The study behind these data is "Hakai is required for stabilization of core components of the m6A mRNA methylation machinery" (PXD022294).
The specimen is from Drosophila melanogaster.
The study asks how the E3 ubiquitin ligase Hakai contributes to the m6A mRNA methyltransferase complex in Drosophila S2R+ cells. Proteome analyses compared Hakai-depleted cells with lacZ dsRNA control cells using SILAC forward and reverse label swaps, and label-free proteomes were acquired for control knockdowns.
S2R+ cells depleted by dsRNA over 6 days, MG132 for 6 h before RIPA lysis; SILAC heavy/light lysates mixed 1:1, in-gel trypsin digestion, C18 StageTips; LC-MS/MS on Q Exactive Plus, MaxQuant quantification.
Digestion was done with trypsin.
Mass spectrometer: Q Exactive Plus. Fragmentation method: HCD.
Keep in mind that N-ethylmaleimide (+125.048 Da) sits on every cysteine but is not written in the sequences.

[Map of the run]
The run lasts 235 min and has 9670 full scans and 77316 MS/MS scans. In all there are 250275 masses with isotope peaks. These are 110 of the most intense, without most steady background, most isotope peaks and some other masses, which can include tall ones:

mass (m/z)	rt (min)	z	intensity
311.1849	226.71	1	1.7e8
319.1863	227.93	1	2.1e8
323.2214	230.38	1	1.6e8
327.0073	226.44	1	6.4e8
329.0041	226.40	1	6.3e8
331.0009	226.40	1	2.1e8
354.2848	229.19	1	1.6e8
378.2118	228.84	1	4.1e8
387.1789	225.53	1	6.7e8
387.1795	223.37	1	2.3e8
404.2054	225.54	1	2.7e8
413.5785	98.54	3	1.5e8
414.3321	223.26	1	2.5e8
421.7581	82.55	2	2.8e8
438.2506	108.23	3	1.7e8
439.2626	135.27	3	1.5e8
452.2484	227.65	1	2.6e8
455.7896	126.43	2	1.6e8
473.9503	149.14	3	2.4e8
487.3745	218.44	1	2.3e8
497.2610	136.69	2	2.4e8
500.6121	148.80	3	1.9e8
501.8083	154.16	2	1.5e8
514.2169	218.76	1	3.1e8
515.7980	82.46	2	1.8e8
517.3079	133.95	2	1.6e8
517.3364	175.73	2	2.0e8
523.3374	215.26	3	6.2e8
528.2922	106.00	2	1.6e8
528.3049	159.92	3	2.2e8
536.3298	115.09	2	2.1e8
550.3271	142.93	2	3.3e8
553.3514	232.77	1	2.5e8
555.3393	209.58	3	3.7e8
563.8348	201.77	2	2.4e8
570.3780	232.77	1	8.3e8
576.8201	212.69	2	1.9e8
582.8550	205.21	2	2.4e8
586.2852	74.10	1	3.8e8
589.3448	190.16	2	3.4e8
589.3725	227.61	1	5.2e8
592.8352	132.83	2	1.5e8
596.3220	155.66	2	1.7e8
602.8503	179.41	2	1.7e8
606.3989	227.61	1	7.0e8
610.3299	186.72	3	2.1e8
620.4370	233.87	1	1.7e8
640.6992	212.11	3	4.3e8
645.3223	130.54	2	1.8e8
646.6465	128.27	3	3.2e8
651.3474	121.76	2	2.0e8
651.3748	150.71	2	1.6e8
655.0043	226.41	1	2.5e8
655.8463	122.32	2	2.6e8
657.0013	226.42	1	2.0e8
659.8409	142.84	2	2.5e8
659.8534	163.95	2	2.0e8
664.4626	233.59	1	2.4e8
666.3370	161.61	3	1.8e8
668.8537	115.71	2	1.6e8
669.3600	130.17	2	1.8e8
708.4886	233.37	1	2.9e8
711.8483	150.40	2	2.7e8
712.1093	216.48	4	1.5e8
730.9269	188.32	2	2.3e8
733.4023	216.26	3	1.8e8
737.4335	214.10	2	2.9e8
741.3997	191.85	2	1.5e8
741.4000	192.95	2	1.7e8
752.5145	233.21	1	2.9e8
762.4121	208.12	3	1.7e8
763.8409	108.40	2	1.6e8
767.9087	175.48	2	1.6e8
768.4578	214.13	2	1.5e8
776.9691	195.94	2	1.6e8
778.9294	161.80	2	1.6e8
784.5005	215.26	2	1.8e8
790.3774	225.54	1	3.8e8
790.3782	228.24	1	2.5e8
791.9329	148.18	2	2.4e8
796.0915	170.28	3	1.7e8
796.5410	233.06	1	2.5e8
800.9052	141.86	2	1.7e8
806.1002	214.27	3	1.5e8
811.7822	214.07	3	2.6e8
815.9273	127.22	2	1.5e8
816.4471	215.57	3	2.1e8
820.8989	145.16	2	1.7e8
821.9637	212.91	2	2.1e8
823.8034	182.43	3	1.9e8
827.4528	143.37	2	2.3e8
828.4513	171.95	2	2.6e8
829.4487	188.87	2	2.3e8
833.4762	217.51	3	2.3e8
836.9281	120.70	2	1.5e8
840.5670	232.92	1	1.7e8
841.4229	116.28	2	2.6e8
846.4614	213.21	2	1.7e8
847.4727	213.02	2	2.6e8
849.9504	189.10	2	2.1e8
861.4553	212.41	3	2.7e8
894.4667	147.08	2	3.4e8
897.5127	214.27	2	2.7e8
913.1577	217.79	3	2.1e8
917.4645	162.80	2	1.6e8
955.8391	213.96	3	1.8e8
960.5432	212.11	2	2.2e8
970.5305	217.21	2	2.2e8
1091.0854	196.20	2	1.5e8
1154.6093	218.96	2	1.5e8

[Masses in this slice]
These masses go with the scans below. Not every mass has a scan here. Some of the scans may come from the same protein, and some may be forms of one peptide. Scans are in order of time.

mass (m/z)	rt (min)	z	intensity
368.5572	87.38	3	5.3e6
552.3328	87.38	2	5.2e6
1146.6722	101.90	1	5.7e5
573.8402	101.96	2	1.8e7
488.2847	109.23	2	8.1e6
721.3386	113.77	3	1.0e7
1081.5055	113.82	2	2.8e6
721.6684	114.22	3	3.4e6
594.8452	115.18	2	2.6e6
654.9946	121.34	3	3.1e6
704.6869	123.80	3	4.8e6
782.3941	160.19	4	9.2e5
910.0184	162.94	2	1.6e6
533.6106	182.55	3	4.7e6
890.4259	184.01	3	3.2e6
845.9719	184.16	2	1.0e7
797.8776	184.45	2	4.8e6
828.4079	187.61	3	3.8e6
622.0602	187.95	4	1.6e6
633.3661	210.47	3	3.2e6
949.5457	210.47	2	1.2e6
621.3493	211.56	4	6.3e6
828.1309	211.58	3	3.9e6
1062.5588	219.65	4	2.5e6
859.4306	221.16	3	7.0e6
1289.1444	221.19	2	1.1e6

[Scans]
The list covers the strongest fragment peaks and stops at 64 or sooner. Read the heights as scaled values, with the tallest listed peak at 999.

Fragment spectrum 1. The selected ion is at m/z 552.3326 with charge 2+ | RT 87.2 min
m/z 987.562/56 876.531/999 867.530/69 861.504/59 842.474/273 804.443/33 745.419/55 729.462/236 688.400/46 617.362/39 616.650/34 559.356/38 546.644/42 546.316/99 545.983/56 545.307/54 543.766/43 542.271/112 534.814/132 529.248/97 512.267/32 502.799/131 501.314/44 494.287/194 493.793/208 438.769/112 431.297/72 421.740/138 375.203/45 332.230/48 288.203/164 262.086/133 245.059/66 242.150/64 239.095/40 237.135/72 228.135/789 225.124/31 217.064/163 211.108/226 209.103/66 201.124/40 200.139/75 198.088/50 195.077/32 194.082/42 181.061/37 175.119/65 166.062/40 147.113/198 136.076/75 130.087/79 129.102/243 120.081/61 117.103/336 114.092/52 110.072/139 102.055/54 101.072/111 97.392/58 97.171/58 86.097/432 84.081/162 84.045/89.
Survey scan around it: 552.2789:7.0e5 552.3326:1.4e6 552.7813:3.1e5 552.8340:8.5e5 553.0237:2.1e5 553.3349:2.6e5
Peak identities:
147.113,y1 +K
332.230,y3 +GK
431.297,y4 +V
559.356,y5 +Q
729.462,y7 +GL
876.531,y8 +F
438.769,y8(2+)
502.799,y9(2+) +Q
228.135,b2 +VQ
375.203,b3 +F
545.307,b5 +GL
129.102,y1-H2O
130.087,y1-NH3
987.562,y9-NH3
494.287,y9-NH3(2+)
211.108,b2-NH3
200.139,a2
242.150,internal LQ
84.045,Q-NH3 immonium
84.081,K-NH3 immonium
86.097,L/I immonium
101.072,Q immonium
120.081,F immonium
Proposed sequence: VQFGLQVGKK [firm, 99%]
From: Pyruvate kinase (Pyk, O62619)
Probably co-isolated: M[Oxidation]NPGALTDLR (2+, m/z 552.28): y1 175.119, b2 262.086, y2 288.203, y5 617.362, y6 688.400, y7 745.419, y8 842.474

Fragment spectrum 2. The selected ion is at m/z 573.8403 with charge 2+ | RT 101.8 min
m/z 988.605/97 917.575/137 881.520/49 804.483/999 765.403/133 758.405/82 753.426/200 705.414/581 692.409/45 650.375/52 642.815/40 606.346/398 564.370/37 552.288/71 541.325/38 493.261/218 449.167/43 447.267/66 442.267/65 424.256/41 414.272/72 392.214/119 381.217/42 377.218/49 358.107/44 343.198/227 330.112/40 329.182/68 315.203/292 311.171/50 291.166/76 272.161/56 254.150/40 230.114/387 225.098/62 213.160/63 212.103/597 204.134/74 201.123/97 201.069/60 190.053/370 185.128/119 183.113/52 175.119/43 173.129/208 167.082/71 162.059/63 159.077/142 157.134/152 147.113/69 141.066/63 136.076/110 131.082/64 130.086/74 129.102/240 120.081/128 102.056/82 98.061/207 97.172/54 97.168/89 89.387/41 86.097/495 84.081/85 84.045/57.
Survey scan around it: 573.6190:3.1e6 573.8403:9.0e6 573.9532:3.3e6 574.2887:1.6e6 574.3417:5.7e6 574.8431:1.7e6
Peak identities:
147.113,y1 +K
204.134,y2 +G
291.166,y3 +S
392.214,y4 +T
493.261,y5 +T
606.346,y6 +I
705.414,y7 +V
804.483,y8 +V
917.575,y9 +I
988.605,y10 +A
159.077,b2 +AS
230.114,b3 +A
343.198,b4 +I
442.267,b5 +V
129.102,y1-H2O
130.086,y1-NH3
141.066,b2-H2O
212.103,b3-H2O
424.256,b5-H2O
131.082,a2
315.203,a4
414.272,a5
157.134,internal AI-CO
185.128,internal AI
213.160,internal IV
254.150,internal SAI-H2O
272.161,internal SAI
84.081,K-NH3 immonium
86.097,L/I immonium
Proposed sequence: ASAIVVITTSGK [firm, 99%]
From: Pyruvate kinase (Pyk, O62619)

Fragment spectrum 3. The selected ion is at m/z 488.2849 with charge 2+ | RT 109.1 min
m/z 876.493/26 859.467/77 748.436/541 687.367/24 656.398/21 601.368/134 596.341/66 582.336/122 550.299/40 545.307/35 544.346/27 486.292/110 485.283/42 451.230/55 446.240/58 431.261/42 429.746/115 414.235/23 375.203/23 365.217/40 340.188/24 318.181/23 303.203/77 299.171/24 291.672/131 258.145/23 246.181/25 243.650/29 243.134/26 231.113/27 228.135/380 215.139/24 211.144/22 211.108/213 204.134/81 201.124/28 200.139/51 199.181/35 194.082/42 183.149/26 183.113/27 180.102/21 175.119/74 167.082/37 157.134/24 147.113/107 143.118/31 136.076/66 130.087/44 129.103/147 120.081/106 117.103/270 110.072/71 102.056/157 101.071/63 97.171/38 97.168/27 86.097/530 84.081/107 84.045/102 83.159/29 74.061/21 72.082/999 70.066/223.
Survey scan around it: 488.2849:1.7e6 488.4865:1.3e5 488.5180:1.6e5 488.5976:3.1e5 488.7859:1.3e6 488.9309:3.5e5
Compared with scan 1, the neutral mass is about 128.10 Da lighter. Recurring here: scan 1's b2, b3, b5 and y1. Shifted by that mass: scan 1's y3 to 204.134 (y2 here), y4 to 303.203 (y3 here), y5 to 431.261 (y4 here), y7 to 601.368 (y6 here), y8 to 748.436 (y7 here).
Peak identities:
147.113,y1 +K
204.134,y2 +G
303.203,y3 +V
431.261,y4 +Q
544.346,y5 +L
601.368,y6 +G
748.436,y7 +F
876.493,y8 +Q
228.135,b2 +VQ
375.203,b3 +F
545.307,b5 +GL
129.103,y1-H2O
130.087,y1-NH3
414.235,y4-NH3
859.467,y8-NH3
211.108,b2-NH3
200.139,a2
299.171,internal GLQ
318.181,internal FGL
446.240,internal QFGL
72.082,V immonium
84.045,Q-NH3 immonium
84.081,K-NH3 immonium
86.097,L/I immonium
101.071,Q immonium
120.081,F immonium
Proposed sequence: VQFGLQVGK [firm, 99%]
From: Pyruvate kinase (Pyk, O62619)
Probably co-isolated: HAIEVEEGIPLEK (3+, m/z 488.60): b4 451.230, y4 486.292, b5 550.299, y6 656.398

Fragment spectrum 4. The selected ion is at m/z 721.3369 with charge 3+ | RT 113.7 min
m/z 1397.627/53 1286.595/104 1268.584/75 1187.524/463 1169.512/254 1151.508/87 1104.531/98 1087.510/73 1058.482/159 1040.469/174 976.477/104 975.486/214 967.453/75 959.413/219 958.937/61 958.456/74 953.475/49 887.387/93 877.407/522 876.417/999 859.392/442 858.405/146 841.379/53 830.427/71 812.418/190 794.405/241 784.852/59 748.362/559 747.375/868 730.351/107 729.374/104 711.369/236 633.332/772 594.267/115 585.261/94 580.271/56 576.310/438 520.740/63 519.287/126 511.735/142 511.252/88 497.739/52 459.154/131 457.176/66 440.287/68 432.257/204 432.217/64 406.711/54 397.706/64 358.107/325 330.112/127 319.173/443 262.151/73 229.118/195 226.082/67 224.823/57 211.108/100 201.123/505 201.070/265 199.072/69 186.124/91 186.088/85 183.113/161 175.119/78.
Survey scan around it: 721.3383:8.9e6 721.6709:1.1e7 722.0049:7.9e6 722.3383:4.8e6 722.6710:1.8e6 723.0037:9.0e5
Peak identities:
175.119,y1 +R
262.151,y2 +S
319.173,y3 +G
432.257,y4 +L
519.287,y5 +S
576.310,y6 +G
633.332,y7 +G
747.375,y8 +N
876.417,y9 +E
975.486,y10 +V
1104.531,y11 +E
967.453,y18(2+)
229.118,b2 +EV
729.374,b7
830.427,b8 +T
1058.482,b9 +C
1187.524,b10 +E
594.267,b10(2+)
1286.595,b11 +V
730.351,y8-NH3
858.405,y9-H2O
859.392,y9-NH3
958.456,y10-NH3
1087.510,y11-NH3
958.937,y18-NH3(2+)
211.108,b2-H2O
511.252,b5-H2O
711.369,b7-H2O
812.418,b8-H2O
406.711,b8-H2O(2+)
1040.469,b9-H2O
520.740,b9-H2O(2+)
1169.512,b10-H2O
585.261,b10-H2O(2+)
1268.584,b11-H2O
1397.627,b12-H2O
784.852,b14-H2O(2+)
201.123,a2
186.124,internal GK
330.112,internal TC
358.107,internal CE
457.176,internal CEV
459.154,internal TCE
Proposed sequence: EVGKDSLTCEVENGGSLGSR [firm, 99%]
From: Pyruvate kinase (Pyk, O62619)

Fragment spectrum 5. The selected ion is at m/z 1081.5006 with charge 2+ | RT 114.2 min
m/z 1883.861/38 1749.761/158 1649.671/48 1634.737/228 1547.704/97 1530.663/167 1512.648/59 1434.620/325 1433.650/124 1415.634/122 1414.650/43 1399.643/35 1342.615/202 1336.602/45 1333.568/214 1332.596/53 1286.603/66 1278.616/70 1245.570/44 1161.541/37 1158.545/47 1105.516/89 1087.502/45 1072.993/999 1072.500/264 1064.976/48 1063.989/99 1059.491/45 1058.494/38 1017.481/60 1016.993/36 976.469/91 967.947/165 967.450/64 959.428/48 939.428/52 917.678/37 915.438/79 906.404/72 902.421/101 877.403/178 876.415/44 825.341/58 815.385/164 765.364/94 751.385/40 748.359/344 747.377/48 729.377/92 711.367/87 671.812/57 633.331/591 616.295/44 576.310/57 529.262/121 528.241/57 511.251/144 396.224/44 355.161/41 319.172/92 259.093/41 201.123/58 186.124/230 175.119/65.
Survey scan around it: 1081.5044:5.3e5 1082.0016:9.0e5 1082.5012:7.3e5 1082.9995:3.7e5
Same neutral mass as scan 4, in a different charge state and at about the same time. The peaks in common include that scan's b11, y1, y3, y6, y7, y8, y9 and y18(2+).
Peak identities:
175.119,y1 +R
319.172,y3 +GS
576.310,y6 +GSL
633.331,y7 +G
747.377,y8 +N
876.415,y9 +E
1332.596,y12 +CEV
967.450,y18(2+)
1016.993,y19(2+) +V
529.262,b5
616.295,b6 +S
729.377,b7 +L
1058.494,b9 +TC
1286.603,b11 +EV
1415.634,b12 +E
1087.502,y11-NH3
396.224,b4-H2O
511.251,b5-H2O
711.367,b7-H2O
1512.648,b13-NH3
201.123,a2
1072.500,precursor-H2O(2+)
1072.993,precursor-NH3(2+)
186.124,internal GK
1059.491,b9 iso1
Proposed sequence: EVGKDSLTCEVENGGSLGSR [firm, 99%]
From: Pyruvate kinase (Pyk, O62619)

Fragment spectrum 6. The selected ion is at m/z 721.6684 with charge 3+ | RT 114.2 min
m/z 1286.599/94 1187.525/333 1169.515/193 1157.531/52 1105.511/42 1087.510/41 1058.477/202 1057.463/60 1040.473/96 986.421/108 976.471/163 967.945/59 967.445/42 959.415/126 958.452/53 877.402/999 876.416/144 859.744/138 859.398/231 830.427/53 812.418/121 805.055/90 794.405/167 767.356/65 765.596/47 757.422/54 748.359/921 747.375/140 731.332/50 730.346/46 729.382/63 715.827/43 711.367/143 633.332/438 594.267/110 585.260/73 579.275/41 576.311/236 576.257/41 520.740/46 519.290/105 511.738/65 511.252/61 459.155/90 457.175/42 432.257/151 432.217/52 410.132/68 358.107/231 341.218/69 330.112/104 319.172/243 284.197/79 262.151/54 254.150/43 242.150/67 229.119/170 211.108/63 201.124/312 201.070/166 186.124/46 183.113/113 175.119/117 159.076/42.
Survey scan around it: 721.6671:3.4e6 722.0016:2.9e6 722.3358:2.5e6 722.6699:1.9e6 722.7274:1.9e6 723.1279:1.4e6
Against scan 4, this peptide measures about 0.99 Da heavier. Recurring here: scan 4's b11, y1, y2, y3, y4, y5, y6 and y7. Shifted by that mass, divided by the ion's charge: scan 4's y8 to 748.359, y9 to 877.402, y10 to 976.471, y11 to 1105.511, y18(2+) to 967.945.
Peak identities:
175.119,y1 +R
262.151,y2 +S
319.172,y3 +G
432.257,y4 +L
519.290,y5 +S
576.311,y6 +G
633.332,y7 +G
748.359,y8 +N[Deamidated]
877.402,y9 +E
976.471,y10 +V
1105.511,y11 +E
967.945,y18(2+)
229.119,b2 +EV
729.382,b7
830.427,b8 +T
1058.477,b9 +C
1187.525,b10 +E
594.267,b10(2+)
1286.599,b11 +V
730.346,y8-H2O
731.332,y8-NH3
859.398,y9-H2O
958.452,y10-H2O
1087.510,y11-H2O
211.108,b2-H2O
511.252,b5-H2O
711.367,b7-H2O
812.418,b8-H2O
1040.473,b9-H2O
520.740,b9-H2O(2+)
1169.515,b10-H2O
585.260,b10-H2O(2+)
986.421,b19-NH3(2+)
201.124,a2
186.124,internal GK
330.112,internal TC
358.107,internal CE
457.175,internal CEV
459.155,internal TCE
Proposed sequence: EVGKDSLTCEVEN[Deamidated]GGSLGSR [firm, 99%]
From: Pyruvate kinase (Pyk, O62619)

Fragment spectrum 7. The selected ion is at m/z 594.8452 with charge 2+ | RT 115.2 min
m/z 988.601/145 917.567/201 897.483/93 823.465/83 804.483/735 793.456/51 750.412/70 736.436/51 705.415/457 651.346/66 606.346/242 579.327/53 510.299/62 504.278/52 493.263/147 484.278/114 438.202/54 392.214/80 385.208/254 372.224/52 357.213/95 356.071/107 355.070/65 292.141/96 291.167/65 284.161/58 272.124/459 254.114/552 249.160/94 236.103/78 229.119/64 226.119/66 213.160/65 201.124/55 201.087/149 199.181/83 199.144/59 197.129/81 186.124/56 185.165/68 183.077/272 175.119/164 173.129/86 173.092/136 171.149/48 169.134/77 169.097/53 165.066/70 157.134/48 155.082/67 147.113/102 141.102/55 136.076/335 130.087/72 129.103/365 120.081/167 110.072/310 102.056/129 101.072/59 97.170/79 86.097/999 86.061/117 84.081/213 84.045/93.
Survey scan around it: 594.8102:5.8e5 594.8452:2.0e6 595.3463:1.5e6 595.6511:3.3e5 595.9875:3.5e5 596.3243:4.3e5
Compared with scan 2, this peptide measures about 42.01 Da heavier. Shared peaks include scan 2's y3, y4, y5, y6, y7, y8, y9 and y10. Shifted by that mass: that scan's b2 to 201.087, b3 to 272.124, b4 to 385.208, b5 to 484.278.
Peak identities:
147.113,y1 +K
291.167,y3 +SG
392.214,y4 +T
493.263,y5 +T
606.346,y6 +I
705.415,y7 +V
804.483,y8 +V
917.567,y9 +I
988.601,y10 +A
201.087,b2 +[Acetyl]-AS
272.124,b3 +A
385.208,b4 +I
484.278,b5 +V
129.103,y1-H2O
130.087,y1-NH3
186.124,y2-H2O
183.077,b2-H2O
254.114,b3-H2O
86.061,a1
173.092,a2
357.213,a4
171.149,internal VV-CO
185.165,internal IV-CO
199.144,internal VV
213.160,internal IV
84.081,K-NH3 immonium
86.097,L/I immonium
Proposed sequence: [Acetyl]-ASAIVVITTSGK [good, 85%]
From: Pyruvate kinase (Pyk, O62619)

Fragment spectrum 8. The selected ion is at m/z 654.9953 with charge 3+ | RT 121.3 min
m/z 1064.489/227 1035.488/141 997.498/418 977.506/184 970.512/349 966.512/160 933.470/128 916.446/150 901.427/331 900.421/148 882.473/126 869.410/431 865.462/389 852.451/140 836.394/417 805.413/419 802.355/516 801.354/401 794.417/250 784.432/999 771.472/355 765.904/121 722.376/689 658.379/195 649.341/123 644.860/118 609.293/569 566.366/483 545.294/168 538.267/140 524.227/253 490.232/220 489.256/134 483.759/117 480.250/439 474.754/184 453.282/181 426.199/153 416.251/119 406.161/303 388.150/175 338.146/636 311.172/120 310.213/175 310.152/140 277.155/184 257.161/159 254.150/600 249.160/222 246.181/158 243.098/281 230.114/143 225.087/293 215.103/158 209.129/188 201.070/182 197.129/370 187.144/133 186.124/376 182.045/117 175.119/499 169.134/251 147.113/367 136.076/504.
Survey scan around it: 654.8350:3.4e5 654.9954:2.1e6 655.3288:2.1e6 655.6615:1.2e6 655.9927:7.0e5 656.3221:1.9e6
Peak identities:
147.113,y1 +K
246.181,y2 +V
480.250,y4 +SM[Oxidation]
609.293,y5 +E
722.376,y6 +L
869.410,y7 +M[Oxidation]
257.161,b3 +AGK
453.282,b5 +PV
566.366,b6 +I
794.417,b7 +C
865.462,b8 +A
966.512,b9 +T
483.759,b9(2+)
416.251,y4-CH4SO
545.294,y5-CH4SO
658.379,y6-CH4SO
805.413,y7-CH4SO
933.470,y8-CH4SO
490.232,y8-H2O(2+)
474.754,b9-H2O(2+)
900.421,b16-NH3(2+)
310.213,internal PVI
538.267,internal PVIC
Proposed sequence: AGKPVICATQM[Oxidation]LESM[Oxidation]VK [firm, 99%]
From: Pyruvate kinase (Pyk, O62619)

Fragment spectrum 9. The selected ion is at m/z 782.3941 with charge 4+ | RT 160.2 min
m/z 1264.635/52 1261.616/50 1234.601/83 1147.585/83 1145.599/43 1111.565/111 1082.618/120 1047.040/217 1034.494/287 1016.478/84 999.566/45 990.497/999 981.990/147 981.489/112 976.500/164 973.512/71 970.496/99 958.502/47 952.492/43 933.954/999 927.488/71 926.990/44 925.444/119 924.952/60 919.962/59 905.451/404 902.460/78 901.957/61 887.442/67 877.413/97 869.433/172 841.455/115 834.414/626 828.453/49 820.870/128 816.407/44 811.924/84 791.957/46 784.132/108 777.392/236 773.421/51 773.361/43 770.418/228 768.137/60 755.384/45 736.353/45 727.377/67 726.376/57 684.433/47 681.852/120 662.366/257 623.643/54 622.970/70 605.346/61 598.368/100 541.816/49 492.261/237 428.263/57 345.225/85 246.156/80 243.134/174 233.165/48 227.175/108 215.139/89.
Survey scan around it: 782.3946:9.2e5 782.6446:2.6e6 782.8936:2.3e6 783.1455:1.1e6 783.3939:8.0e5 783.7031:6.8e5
Peak identities:
246.156,y2 +AR
345.225,y3 +V
492.261,y4 +M[Oxidation]
605.346,y5 +I
662.366,y6 +G
777.392,y7 +D
834.414,y8 +G
905.451,y9 +A
1034.494,y10 +E
1147.585,y11 +I
623.643,y17(3+)
227.175,b2 +II
684.433,b6
755.384,b13(2+)
811.924,b14(2+) +L
869.433,b15(2+) +D
933.954,b16(2+) +E
622.970,b16(3+)
990.497,b17(2+) +I
1047.040,b18(2+) +I
1111.565,b19(2+) +E
1261.616,b23(2+)
428.263,y4-CH4SO
598.368,y6-CH4SO
770.418,y8-CH4SO
816.407,y8-H2O
841.455,y9-CH4SO
887.442,y9-H2O
970.496,y10-CH4SO
1016.478,y10-H2O
924.952,b16-H2O(2+)
925.444,b16-NH3(2+)
981.489,b17-H2O(2+)
981.990,b17-NH3(2+)
215.139,internal IE-CO
243.134,internal IE
Proposed sequence: IISKIENQQGM[Oxidation]HNLDEIIEAGDGIM[Oxidation]VAR [firm, 99%]
From: Pyruvate kinase (Pyk, O62619)

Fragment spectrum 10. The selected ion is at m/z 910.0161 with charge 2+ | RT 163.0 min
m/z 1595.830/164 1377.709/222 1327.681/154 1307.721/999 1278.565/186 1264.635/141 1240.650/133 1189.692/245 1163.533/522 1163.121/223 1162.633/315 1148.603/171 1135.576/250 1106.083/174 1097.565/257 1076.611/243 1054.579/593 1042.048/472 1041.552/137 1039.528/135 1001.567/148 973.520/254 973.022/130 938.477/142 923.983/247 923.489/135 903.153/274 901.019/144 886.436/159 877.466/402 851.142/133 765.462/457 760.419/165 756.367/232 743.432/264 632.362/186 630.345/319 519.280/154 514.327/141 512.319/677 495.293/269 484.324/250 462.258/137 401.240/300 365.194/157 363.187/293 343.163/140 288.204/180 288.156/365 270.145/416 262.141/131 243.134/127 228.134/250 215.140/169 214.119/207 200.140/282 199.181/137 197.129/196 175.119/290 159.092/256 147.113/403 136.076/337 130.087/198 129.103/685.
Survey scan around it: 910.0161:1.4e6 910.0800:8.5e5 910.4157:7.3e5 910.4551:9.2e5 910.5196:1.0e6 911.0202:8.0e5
Peak identities:
147.113,y1 +K
363.187,y3 +SE
462.258,y4 +V
630.345,y6 +PA
743.432,y7 +L
1054.579,y10 +PVD
1307.721,y13 +PGV
512.319,b5
765.462,b8 +PGV
1076.611,b11 +PVD
1189.692,b12 +L
129.103,y1-H2O
130.087,y1-NH3
519.280,y10-NH3(2+)
495.293,b5-NH3
484.324,a5
901.019,precursor-H2O(2+)
Proposed sequence: KGVNLPGVPVDLPAVSEK [good, 90%]
From: Pyruvate kinase (Pyk, O62619)
Probably co-isolated: SSLILQHVSQGSEEVKQLQLGSLDK (3+, m/z 908.49): y2 262.141, b3 288.156, b4 401.240, b5 514.327, y6 632.362, y7 760.419, y9 1001.567

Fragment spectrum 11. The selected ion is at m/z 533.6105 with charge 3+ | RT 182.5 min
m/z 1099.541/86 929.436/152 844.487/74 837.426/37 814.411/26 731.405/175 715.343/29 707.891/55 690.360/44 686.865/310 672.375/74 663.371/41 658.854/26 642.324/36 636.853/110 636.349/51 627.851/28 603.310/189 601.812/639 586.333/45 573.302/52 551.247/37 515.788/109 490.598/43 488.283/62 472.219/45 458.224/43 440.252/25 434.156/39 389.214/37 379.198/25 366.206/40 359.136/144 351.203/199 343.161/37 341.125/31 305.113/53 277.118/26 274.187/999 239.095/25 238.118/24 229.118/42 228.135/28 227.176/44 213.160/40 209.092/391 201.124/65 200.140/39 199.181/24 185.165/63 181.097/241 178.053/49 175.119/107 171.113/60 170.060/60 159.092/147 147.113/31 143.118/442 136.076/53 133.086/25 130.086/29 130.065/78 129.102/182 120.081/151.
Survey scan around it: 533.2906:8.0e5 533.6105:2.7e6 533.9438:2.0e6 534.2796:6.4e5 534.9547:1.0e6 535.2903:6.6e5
Peak identities:
175.119,y1 +R
274.187,y2 +V
389.214,y3 +D
488.283,y4 +V
603.310,y5 +D
731.405,y6 +K
366.206,y6(2+)
844.487,y7 +L
515.788,y8(2+) +W
573.302,y9(2+) +D
601.812,y10(2+) +G
686.865,y12(2+) +GL
490.598,y13(3+) +P
209.092,b2-H2O
379.198,b4-H2O
551.247,b6-H2O
143.118,internal GL-CO
171.113,internal GL
228.135,internal GLG
343.161,internal GLGD
359.136,internal GDW
458.224,internal KDVD
472.219,internal LGDW
159.092,W immonium
Proposed sequence: EPGLGDWLKDVDVR [firm, 99%]
From: Pyruvate kinase (Pyk, O62619)

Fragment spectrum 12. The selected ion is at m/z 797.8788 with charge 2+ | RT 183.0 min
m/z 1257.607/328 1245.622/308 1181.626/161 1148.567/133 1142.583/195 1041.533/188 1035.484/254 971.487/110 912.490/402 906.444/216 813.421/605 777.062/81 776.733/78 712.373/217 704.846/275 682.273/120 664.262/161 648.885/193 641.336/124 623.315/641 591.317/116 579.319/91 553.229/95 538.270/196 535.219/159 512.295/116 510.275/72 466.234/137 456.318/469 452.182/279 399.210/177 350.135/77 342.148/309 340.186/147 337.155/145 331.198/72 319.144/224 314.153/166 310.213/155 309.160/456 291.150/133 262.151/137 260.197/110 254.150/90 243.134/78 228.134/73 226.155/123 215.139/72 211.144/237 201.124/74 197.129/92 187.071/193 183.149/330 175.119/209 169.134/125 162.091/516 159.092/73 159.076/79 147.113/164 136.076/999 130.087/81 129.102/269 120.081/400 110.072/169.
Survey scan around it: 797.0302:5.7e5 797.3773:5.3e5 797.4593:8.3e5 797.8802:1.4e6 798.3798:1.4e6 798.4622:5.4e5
Peak identities:
147.113,y1 +K
466.234,y4 +TM[Oxidation]A
579.319,y5 +L
906.444,y7 +CV
1035.484,y8 +E
1148.567,y9 +L
1245.622,y10 +P
623.315,y10(2+)
704.846,y11(2+) +Y
187.071,b2 +GE
350.135,b3 +Y
129.102,y1-H2O
130.087,y1-NH3
201.124,y2-NH3
971.487,y8-CH4SO
1181.626,y10-CH4SO
591.317,y10-CH4SO(2+)
159.076,a2
340.186,internal PLE
136.076,Y immonium
Proposed sequence: GEYPLECVLTM[Oxidation]AK [firm, 99%]
From: Pyruvate kinase (Pyk, O62619)

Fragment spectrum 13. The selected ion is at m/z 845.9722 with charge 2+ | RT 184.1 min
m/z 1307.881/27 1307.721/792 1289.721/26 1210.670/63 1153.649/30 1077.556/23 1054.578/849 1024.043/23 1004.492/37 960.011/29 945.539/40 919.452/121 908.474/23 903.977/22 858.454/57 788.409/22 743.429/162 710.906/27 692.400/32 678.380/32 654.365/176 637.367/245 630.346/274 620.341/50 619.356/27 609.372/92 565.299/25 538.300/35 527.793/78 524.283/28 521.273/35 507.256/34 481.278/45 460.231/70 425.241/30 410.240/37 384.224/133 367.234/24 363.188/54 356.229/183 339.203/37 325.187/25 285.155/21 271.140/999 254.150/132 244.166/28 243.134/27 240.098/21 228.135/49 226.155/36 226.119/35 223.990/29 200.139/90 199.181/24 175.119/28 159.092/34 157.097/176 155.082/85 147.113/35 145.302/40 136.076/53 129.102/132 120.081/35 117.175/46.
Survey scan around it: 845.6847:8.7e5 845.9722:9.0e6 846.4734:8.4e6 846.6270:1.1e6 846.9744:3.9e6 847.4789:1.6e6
Against scan 10, the neutral mass is about 128.09 Da lighter. Shared peaks include scan 10's y1, y3, y6, y7, y10 and y13. Shifted by that mass: scan 10's b5 to 384.224 (b4 here), b8 to 637.367 (b7 here).
Peak identities:
147.113,y1 +K
363.188,y3 +SE
630.346,y6 +PAV
743.429,y7 +L
858.454,y8 +D
1054.578,y10 +PV
527.793,y10(2+)
1153.649,y11 +V
1210.670,y12 +G
1307.721,y13 +P
654.365,y13(2+)
710.906,y14(2+) +L
157.097,b2 +GV
271.140,b3 +N
384.224,b4 +L
481.278,b5 +P
538.300,b6 +G
637.367,b7 +V
1289.721,y13-H2O
521.273,b6-NH3
619.356,b7-H2O
620.341,b7-NH3
129.102,a2
356.229,a4
609.372,a7
155.082,internal PG
200.139,internal NL-CO
228.135,internal NL
254.150,internal PGV
325.187,internal NLP
367.234,internal LPGV
425.241,internal PVDL
565.299,internal PGVPVD
Proposed sequence: GVNLPGVPVDLPAVSEK [firm, 99%]
From: Pyruvate kinase (Pyk, O62619)

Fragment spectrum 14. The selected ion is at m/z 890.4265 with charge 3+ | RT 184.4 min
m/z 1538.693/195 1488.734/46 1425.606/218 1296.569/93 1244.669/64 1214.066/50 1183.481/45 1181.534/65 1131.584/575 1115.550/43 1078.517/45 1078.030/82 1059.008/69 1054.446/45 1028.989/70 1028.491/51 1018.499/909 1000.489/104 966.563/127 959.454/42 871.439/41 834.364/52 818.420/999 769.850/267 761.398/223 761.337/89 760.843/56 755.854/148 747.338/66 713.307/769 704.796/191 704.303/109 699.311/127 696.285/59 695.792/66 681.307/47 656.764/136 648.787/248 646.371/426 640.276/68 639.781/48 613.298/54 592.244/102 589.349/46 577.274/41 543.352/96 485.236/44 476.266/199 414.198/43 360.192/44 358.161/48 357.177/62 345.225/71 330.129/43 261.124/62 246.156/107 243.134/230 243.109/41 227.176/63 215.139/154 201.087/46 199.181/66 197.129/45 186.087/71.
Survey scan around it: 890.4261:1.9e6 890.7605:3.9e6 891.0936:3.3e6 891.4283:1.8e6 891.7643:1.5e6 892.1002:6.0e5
Peak identities:
246.156,y2 +AR
345.225,y3 +V
476.266,y4 +M
589.349,y5 +I
646.371,y6 +G
761.398,y7 +D
818.420,y8 +G
1018.499,y10 +EA
1131.584,y11 +I
1244.669,y12 +I
1488.734,y14 +DE
1000.489,y18(2+)
1028.989,y19(2+) +G
1214.066,y22(2+) +NQQ
243.134,b2 +IE
357.177,b3 +N
485.236,b4 +Q
613.298,b5 +Q
1181.534,b10
1296.569,b11 +D
648.787,b11(2+)
1425.606,b12 +E
713.307,b12(2+)
1538.693,b13 +I
769.850,b13(2+)
871.439,y9-H2O
639.781,b11-H2O(2+)
640.276,b11-NH3(2+)
704.303,b12-H2O(2+)
704.796,b12-NH3(2+)
760.843,b13-H2O(2+)
761.337,b13-NH3(2+)
215.139,a2
186.087,internal QG
199.181,internal II-CO
201.087,internal EA
227.176,internal II
243.109,internal NQ
358.161,internal LDE
Proposed sequence: IENQQGM[Oxidation]HNLDEIIEAGDGIMVAR [firm, 99%]
From: Pyruvate kinase (Pyk, O62619)

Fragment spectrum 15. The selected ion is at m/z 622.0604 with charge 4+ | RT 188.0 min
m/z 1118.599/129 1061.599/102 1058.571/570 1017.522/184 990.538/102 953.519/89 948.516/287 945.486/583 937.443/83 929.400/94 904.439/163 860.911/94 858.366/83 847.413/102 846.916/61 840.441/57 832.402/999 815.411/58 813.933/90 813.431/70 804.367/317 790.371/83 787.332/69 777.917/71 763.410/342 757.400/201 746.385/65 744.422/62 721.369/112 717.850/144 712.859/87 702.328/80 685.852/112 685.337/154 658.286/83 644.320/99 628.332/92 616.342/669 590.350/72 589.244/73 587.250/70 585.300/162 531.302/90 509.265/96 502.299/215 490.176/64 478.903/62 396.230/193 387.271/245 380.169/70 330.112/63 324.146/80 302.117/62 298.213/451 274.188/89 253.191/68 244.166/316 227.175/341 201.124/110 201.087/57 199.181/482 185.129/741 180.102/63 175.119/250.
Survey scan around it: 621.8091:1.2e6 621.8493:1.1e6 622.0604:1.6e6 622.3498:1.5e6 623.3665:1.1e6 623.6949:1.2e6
Peak identities:
175.119,y1 +R
274.188,y2 +V
387.271,y3 +L
502.299,y4 +D
616.342,y5 +N
763.410,y6 +F
990.538,y8 +NL
1118.599,y9 +Q
628.332,y10(2+) +H
721.369,y11(2+) +W
777.917,y12(2+) +L
813.431,y13(2+) +A
330.112,b2 +TC
587.250,b4 +KE
658.286,b5 +A
787.332,b6 +E
858.366,b7 +A
929.400,b8 +A
804.367,b13(2+)
860.911,b14(2+) +L
746.385,y6-NH3
712.859,y11-NH3(2+)
840.441,y14-NH3(2+)
302.117,a2
380.169,internal HQN
813.933,y13(2+) iso1
Proposed sequence: TCKEAEAALWHQNLFNDLVR selected as M+2 [firm, 99%]
From: Pyruvate kinase (Pyk, O62619)

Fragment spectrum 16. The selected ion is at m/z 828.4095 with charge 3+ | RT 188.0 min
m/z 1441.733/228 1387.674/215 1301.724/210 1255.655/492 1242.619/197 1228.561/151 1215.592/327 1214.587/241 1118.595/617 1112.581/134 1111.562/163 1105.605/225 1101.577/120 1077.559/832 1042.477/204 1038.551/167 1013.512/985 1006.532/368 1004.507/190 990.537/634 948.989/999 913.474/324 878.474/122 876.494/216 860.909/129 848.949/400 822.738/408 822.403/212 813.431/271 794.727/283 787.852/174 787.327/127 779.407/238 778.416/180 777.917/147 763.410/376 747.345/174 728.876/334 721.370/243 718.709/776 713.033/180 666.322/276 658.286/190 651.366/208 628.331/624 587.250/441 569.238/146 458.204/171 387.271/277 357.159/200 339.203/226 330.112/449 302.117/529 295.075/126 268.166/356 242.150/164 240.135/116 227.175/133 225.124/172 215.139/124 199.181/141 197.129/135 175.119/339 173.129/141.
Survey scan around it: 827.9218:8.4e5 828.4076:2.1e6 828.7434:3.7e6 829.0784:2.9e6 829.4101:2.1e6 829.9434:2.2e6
Peak identities:
175.119,y1 +R
387.271,y3 +LV
763.410,y6 +FND
876.494,y7 +L
990.537,y8 +N
1118.595,y9 +Q
1255.655,y10 +H
628.331,y10(2+)
1441.733,y11 +W
721.370,y11(2+)
777.917,y12(2+) +L
813.431,y13(2+) +A
848.949,y14(2+) +A
913.474,y15(2+) +E
948.989,y16(2+) +A
1013.512,y17(2+) +E
1077.559,y18(2+) +K
718.709,y18(3+)
794.727,y19(3+) +C
330.112,b2 +TC
458.204,b3 +K
587.250,b4 +E
658.286,b5 +A
787.327,b6 +E
1228.561,b10
747.345,b12(2+) +HQ
860.909,b14(2+) +NL
1101.577,y9-NH3
1004.507,y17-H2O(2+)
569.238,b4-H2O
302.117,a2
822.403,precursor-H2O(3+)
822.738,precursor-NH3(3+)
357.159,internal CK
778.416,y12(2+) iso1
Proposed sequence: TCKEAEAALWHQNLFNDLVR [firm, 99%]
From: Pyruvate kinase (Pyk, O62619)

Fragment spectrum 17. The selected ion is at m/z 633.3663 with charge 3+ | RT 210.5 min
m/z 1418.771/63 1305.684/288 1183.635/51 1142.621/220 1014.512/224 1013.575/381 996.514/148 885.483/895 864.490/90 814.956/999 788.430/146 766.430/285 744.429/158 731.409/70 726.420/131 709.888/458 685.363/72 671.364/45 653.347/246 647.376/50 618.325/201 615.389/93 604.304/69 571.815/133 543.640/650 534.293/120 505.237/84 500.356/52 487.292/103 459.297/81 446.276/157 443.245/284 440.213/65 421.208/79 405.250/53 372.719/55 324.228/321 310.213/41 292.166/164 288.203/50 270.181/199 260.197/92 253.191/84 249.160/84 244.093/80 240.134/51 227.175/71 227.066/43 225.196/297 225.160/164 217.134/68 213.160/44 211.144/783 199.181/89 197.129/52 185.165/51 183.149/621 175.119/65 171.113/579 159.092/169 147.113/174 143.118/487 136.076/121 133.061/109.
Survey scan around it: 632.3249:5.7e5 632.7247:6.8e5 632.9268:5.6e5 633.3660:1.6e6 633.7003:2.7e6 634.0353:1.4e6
Peak identities:
147.113,y1 +K
260.197,y2 +L
446.276,y3 +W
618.325,y5 +GD
731.409,y6 +L
788.430,y7 +G
885.483,y8 +P
443.245,y8(2+)
1142.621,y10 +KE
571.815,y10(2+)
1305.684,y11 +Y
653.347,y11(2+)
1418.771,y12 +I
709.888,y12(2+)
766.430,y13(2+) +L
814.956,y14(2+) +P
543.640,y14(3+)
864.490,y15(2+) +V
171.113,b2 +GL
270.181,b3 +V
996.514,y9-H2O
143.118,a2
183.149,internal PL-CO
185.165,internal LV-CO
197.129,internal VP
199.181,internal LI-CO
211.144,internal PL
213.160,internal LV
227.175,internal LI
292.166,internal YK
310.213,internal LVP
324.228,internal PLI
405.250,internal IYK
421.208,internal YKE
440.213,internal PGLGD
487.292,internal PLIY
534.293,internal IYKE
615.389,internal PLIYK
744.429,internal PLIYKE
136.076,Y immonium
159.092,W immonium
Proposed sequence: GLVPLIYKEPGLGDWLK [firm, 99%]
From: Pyruvate kinase (Pyk, O62619)

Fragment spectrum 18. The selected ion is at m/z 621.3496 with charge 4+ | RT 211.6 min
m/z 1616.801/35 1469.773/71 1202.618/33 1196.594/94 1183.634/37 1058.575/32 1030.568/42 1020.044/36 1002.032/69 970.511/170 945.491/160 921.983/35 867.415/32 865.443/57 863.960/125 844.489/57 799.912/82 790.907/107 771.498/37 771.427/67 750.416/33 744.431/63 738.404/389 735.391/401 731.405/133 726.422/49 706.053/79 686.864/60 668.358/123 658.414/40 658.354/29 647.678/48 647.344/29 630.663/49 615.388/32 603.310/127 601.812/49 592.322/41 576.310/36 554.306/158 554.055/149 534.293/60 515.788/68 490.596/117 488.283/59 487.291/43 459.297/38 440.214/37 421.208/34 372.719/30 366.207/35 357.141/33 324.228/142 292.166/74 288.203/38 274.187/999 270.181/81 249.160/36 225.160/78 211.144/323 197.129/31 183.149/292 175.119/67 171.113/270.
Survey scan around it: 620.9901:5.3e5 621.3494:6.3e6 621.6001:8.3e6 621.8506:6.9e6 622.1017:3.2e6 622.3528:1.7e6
Compared with scan 17, the neutral mass is about 584.29 Da heavier. Recurring here: scan 17's b2 and b3. Shifted by that mass: scan 17's y1 to 731.405 (y6 here), y2 to 844.489 (y7 here), y3 to 1030.568 (y8 here), y5 to 1202.618 (y10 here), y8 to 1469.773 (y13 here).
Peak identities:
175.119,y1 +R
274.187,y2 +V
488.283,y4 +VD
603.310,y5 +D
731.405,y6 +K
366.207,y6(2+)
844.489,y7 +L
1030.568,y8 +W
515.788,y8(2+)
1202.618,y10 +GD
601.812,y10(2+)
658.354,y11(2+) +L
686.864,y12(2+) +G
1469.773,y13 +P
735.391,y13(2+)
490.596,y13(3+)
799.912,y14(2+) +E
863.960,y15(2+) +K
576.310,y15(3+)
945.491,y16(2+) +Y
630.663,y16(3+)
1002.032,y17(2+) +I
668.358,y17(3+)
1058.575,y18(2+) +L
706.053,y18(3+)
738.404,y19(3+) +P
554.055,y19(4+)
771.427,y20(3+) +V
171.113,b2 +GL
270.181,b3 +V
790.907,y14-H2O(2+)
183.149,internal PL-CO
197.129,internal VP
211.144,internal PL
292.166,internal YK
324.228,internal PLI
421.208,internal YKE
440.214,internal PGLGD
487.291,internal PLIY
534.293,internal IYKE
615.388,internal PLIYK
744.431,internal PLIYKE
554.306,y19(4+) iso1
Proposed sequence: GLVPLIYKEPGLGDWLKDVDVR [firm, 99%]
From: Pyruvate kinase (Pyk, O62619)

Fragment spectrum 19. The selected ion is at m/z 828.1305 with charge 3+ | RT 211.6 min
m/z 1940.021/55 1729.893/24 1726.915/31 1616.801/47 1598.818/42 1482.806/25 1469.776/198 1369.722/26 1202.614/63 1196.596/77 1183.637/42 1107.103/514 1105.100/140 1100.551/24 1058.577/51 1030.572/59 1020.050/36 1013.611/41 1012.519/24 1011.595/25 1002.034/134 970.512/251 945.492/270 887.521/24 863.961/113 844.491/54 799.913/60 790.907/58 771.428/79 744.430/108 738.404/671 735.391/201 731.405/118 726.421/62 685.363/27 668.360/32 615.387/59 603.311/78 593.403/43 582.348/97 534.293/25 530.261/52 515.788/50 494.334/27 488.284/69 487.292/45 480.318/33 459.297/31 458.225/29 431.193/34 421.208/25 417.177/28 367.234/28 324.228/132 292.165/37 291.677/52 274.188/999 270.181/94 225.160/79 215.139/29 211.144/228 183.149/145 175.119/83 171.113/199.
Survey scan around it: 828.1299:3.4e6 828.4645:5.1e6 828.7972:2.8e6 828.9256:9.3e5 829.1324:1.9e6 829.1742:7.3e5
Same neutral mass as scan 18, in a different charge state and at about the same time. The peaks in common include scan 18's y13(2+), y14(2+), y15(2+), y16(2+), y17(2+), y18(2+), y19(3+) and y20(3+).
Peak identities:
175.119,y1 +R
274.188,y2 +V
488.284,y4 +VD
603.311,y5 +D
731.405,y6 +K
844.491,y7 +L
1030.572,y8 +W
515.788,y8(2+)
1202.614,y10 +GD
1469.776,y13 +PGL
735.391,y13(2+)
1598.818,y14 +E
799.913,y14(2+)
1726.915,y15 +K
863.961,y15(2+)
945.492,y16(2+) +Y
1002.034,y17(2+) +I
1058.577,y18(2+) +L
1107.103,y19(2+) +P
738.404,y19(3+)
771.428,y20(3+) +V
171.113,b2 +GL
270.181,b3 +V
367.234,b4 +P
480.318,b5 +L
593.403,b6 +I
1013.611,b9 +YKE
1105.100,b20(2+)
790.907,y14-H2O(2+)
183.149,internal PL-CO
211.144,internal PL
292.165,internal YK
324.228,internal PLI
421.208,internal YKE
458.225,internal KDVD
487.292,internal PLIY
534.293,internal IYKE
615.387,internal PLIYK
744.430,internal PLIYKE
Proposed sequence: GLVPLIYKEPGLGDWLKDVDVR [firm, 99%]
From: Pyruvate kinase (Pyk, O62619)

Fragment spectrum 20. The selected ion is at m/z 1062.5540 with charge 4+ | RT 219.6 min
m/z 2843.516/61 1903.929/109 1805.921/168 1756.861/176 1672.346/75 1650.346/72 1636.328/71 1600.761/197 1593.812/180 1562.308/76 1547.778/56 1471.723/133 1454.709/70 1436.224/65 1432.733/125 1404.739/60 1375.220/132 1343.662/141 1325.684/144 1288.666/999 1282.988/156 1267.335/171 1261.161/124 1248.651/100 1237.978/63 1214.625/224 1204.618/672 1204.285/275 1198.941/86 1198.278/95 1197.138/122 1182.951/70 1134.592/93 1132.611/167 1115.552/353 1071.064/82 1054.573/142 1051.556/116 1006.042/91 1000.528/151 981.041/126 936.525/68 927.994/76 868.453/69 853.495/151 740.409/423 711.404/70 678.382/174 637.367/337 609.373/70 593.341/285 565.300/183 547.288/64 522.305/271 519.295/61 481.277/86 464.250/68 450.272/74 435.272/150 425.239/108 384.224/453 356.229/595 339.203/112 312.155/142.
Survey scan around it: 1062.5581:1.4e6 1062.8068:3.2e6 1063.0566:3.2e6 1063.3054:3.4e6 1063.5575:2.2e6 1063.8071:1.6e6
Against scan 13, this peptide measures about 2556.26 Da heavier. Recurring here: that scan's b4, b5 and b7. Shifted by that mass, divided by the ion's charge: that scan's y10(2+) to 1805.921 (y32(2+) here).
Peak identities:
435.272,y3 +FIR
522.305,y4 +S
593.341,y5 +A
740.409,y6 +F
853.495,y7 +I
1000.528,y8 +M[Oxidation]
1115.552,y9 +D
1214.625,y10 +V
1343.662,y11 +E
1471.723,y12 +Q
1600.761,y13 +E
1756.861,y15 +GV
1903.929,y16 +F
1593.812,y28(2+)
1650.346,y29(2+) +L
1805.921,y32(2+) +PVD
1204.285,y32(3+)
1288.666,y35(3+) +PGV
384.224,b4
481.277,b5 +P
637.367,b7 +GV
936.525,y8-CH4SO
1051.556,y9-CH4SO
1454.709,y12-NH3
464.250,b5-NH3
356.229,a4
609.373,a7
312.155,internal PVD
425.239,internal PVDL
450.272,internal PGVPV
565.300,internal PGVPVD
1204.618,y32(3+) iso1
Proposed sequence: GVNLPGVPVDLPAVSEKDKSDLLFGVEQEVDM[Oxidation]IFASFIR [good, 90%]
From: Pyruvate kinase (Pyk, O62619)

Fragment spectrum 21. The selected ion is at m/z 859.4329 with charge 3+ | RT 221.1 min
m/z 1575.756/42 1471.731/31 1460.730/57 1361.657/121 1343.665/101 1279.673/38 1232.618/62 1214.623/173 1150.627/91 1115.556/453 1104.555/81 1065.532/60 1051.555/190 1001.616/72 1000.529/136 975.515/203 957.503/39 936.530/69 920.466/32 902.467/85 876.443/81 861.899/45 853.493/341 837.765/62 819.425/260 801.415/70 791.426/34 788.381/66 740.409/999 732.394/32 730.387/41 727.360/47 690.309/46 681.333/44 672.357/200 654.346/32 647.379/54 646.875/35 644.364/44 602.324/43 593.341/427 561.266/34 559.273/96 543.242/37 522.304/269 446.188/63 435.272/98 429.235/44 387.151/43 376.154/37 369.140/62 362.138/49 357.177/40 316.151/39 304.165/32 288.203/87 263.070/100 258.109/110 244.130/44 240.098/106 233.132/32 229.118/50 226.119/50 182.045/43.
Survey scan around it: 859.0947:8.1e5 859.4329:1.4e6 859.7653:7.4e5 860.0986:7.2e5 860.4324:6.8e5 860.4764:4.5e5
Peak identities:
288.203,y2 +IR
435.272,y3 +F
522.304,y4 +S
593.341,y5 +A
740.409,y6 +F
853.493,y7 +I
1000.529,y8 +M[Oxidation]
1115.556,y9 +D
1214.623,y10 +V
1343.665,y11 +E
1471.731,y12 +Q
244.130,b2 +DK
446.188,b4 +SD
559.273,b5 +L
672.357,b6 +L
819.425,b7 +F
876.443,b8 +G
975.515,b9 +V
1104.555,b10 +E
1232.618,b11 +Q
1361.657,b12 +E
681.333,b12(2+)
1460.730,b13 +V
1575.756,b14 +D
788.381,b14(2+)
861.899,b15(2+) +M[Oxidation]
936.530,y8-CH4SO
1051.555,y9-CH4SO
1150.627,y10-CH4SO
1279.673,y11-CH4SO
727.360,y12-H2O(2+)
226.119,b2-H2O
654.346,b6-H2O
801.415,b7-H2O
957.503,b9-H2O
644.364,a6
791.426,a7
837.765,precursor-CH4SO(3+)
229.118,internal DL
240.098,internal EQ-H2O
258.109,internal EQ
263.070,internal DM[Oxidation]
304.165,internal FGV
316.151,internal SDL
357.177,internal VEQ
362.138,internal VDM[Oxidation]
369.140,internal EQE-H2O
376.154,internal DM[Oxidation]I
387.151,internal EQE
429.235,internal SDLL
Proposed sequence: DKSDLLFGVEQEVDM[Oxidation]IFASFIR selected as M+1 [firm, 99%]
From: Pyruvate kinase (Pyk, O62619)

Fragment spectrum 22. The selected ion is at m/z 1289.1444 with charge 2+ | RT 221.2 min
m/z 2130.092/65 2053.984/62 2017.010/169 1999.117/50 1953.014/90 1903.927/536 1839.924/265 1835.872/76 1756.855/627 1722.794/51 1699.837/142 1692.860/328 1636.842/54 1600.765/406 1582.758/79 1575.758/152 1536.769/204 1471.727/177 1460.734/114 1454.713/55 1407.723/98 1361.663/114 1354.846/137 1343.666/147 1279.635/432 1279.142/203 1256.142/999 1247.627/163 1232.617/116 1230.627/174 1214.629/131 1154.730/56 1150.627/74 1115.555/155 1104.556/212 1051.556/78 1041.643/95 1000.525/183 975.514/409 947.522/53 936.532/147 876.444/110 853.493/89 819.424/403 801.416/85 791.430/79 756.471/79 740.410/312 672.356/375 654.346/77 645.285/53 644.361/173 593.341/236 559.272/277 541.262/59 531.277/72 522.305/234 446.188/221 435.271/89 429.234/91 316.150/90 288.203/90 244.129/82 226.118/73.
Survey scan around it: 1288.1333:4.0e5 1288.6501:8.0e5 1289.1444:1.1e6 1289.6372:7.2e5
Peak identities:
288.203,y2 +IR
435.271,y3 +F
522.305,y4 +S
593.341,y5 +A
740.410,y6 +F
853.493,y7 +I
1000.525,y8 +M[Oxidation]
1115.555,y9 +D
1214.629,y10 +V
1343.666,y11 +E
1471.727,y12 +Q
1600.765,y13 +E
1699.837,y14 +V
1756.855,y15 +G
1903.927,y16 +F
2017.010,y17 +L
2130.092,y18 +L
1230.627,y21(2+) +KSD
244.129,b2 +DK
446.188,b4 +SD
559.272,b5 +L
672.356,b6 +L
819.424,b7 +F
876.444,b8 +G
975.514,b9 +V
1104.556,b10 +E
1232.617,b11 +Q
1361.663,b12 +E
1460.734,b13 +V
1575.758,b14 +D
1722.794,b15 +M[Oxidation]
1835.872,b16 +I
2053.984,b18 +FA
936.532,y8-CH4SO
1051.556,y9-CH4SO
1150.627,y10-CH4SO
1407.723,y12-CH4SO
1536.769,y13-CH4SO
1582.758,y13-H2O
1692.860,y15-CH4SO
1839.924,y16-CH4SO
1953.014,y17-CH4SO
226.118,b2-H2O
541.262,b5-H2O
654.346,b6-H2O
801.416,b7-H2O
531.277,a5
644.361,a6
791.430,a7
947.522,a9
1256.142,precursor-CH4SO(2+)
1279.142,precursor-H2O(2+)
1279.635,precursor-NH3(2+)
316.150,internal SDL
429.234,internal SDLL
Proposed sequence: DKSDLLFGVEQEVDM[Oxidation]IFASFIR selected as M+2 [firm, 99%]
From: Pyruvate kinase (Pyk, O62619)

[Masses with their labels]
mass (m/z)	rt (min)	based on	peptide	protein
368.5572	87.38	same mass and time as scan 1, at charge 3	VQFGLQVGKK	Pyk
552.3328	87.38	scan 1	VQFGLQVGKK	Pyk
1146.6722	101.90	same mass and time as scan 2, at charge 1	ASAIVVITTSGK	Pyk
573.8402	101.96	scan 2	ASAIVVITTSGK	Pyk
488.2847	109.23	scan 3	VQFGLQVGK	Pyk
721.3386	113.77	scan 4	EVGKDSLTCEVENGGSLGSR	Pyk
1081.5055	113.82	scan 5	EVGKDSLTCEVENGGSLGSR	Pyk
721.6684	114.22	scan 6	EVGKDSLTCEVEN[Deamidated]GGSLGSR	Pyk
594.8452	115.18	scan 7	[Acetyl]-ASAIVVITTSGK	Pyk
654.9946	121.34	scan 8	AGKPVICATQM[Oxidation]LESM[Oxidation]VK	Pyk
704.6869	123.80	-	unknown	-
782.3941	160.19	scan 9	IISKIENQQGM[Oxidation]HNLDEIIEAGDGIM[Oxidation]VAR	Pyk
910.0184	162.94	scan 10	KGVNLPGVPVDLPAVSEK	Pyk
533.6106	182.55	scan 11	EPGLGDWLKDVDVR	Pyk
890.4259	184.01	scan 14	IENQQGM[Oxidation]HNLDEIIEAGDGIMVAR	Pyk
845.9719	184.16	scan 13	GVNLPGVPVDLPAVSEK	Pyk
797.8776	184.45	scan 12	GEYPLECVLTM[Oxidation]AK	Pyk
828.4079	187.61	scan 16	TCKEAEAALWHQNLFNDLVR	Pyk
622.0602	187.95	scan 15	TCKEAEAALWHQNLFNDLVR selected as M+2	Pyk
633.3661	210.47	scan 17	GLVPLIYKEPGLGDWLK	Pyk
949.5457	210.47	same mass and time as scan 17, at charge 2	GLVPLIYKEPGLGDWLK	Pyk
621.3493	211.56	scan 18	GLVPLIYKEPGLGDWLKDVDVR	Pyk
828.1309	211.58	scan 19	GLVPLIYKEPGLGDWLKDVDVR	Pyk
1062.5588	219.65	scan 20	GVNLPGVPVDLPAVSEKDKSDLLFGVEQEVDM[Oxidation]IFASFIR	Pyk
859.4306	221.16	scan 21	DKSDLLFGVEQEVDM[Oxidation]IFASFIR selected as M+1	Pyk
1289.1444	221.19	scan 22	DKSDLLFGVEQEVDM[Oxidation]IFASFIR selected as M+2	Pyk

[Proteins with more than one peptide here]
- Scans 1, 2, 3, 4, 5, 6, 7, 8, 9, 10, 11, 12, 13, 14, 15, 16, 17, 18, 19, 20, 21 and 22: 16 peptides of Pyruvate kinase (Pyk, O62619). These scans cover residues 190-249, 270-297, 323-339, 371-403, 427-438 and 470-501 of its 533 residues.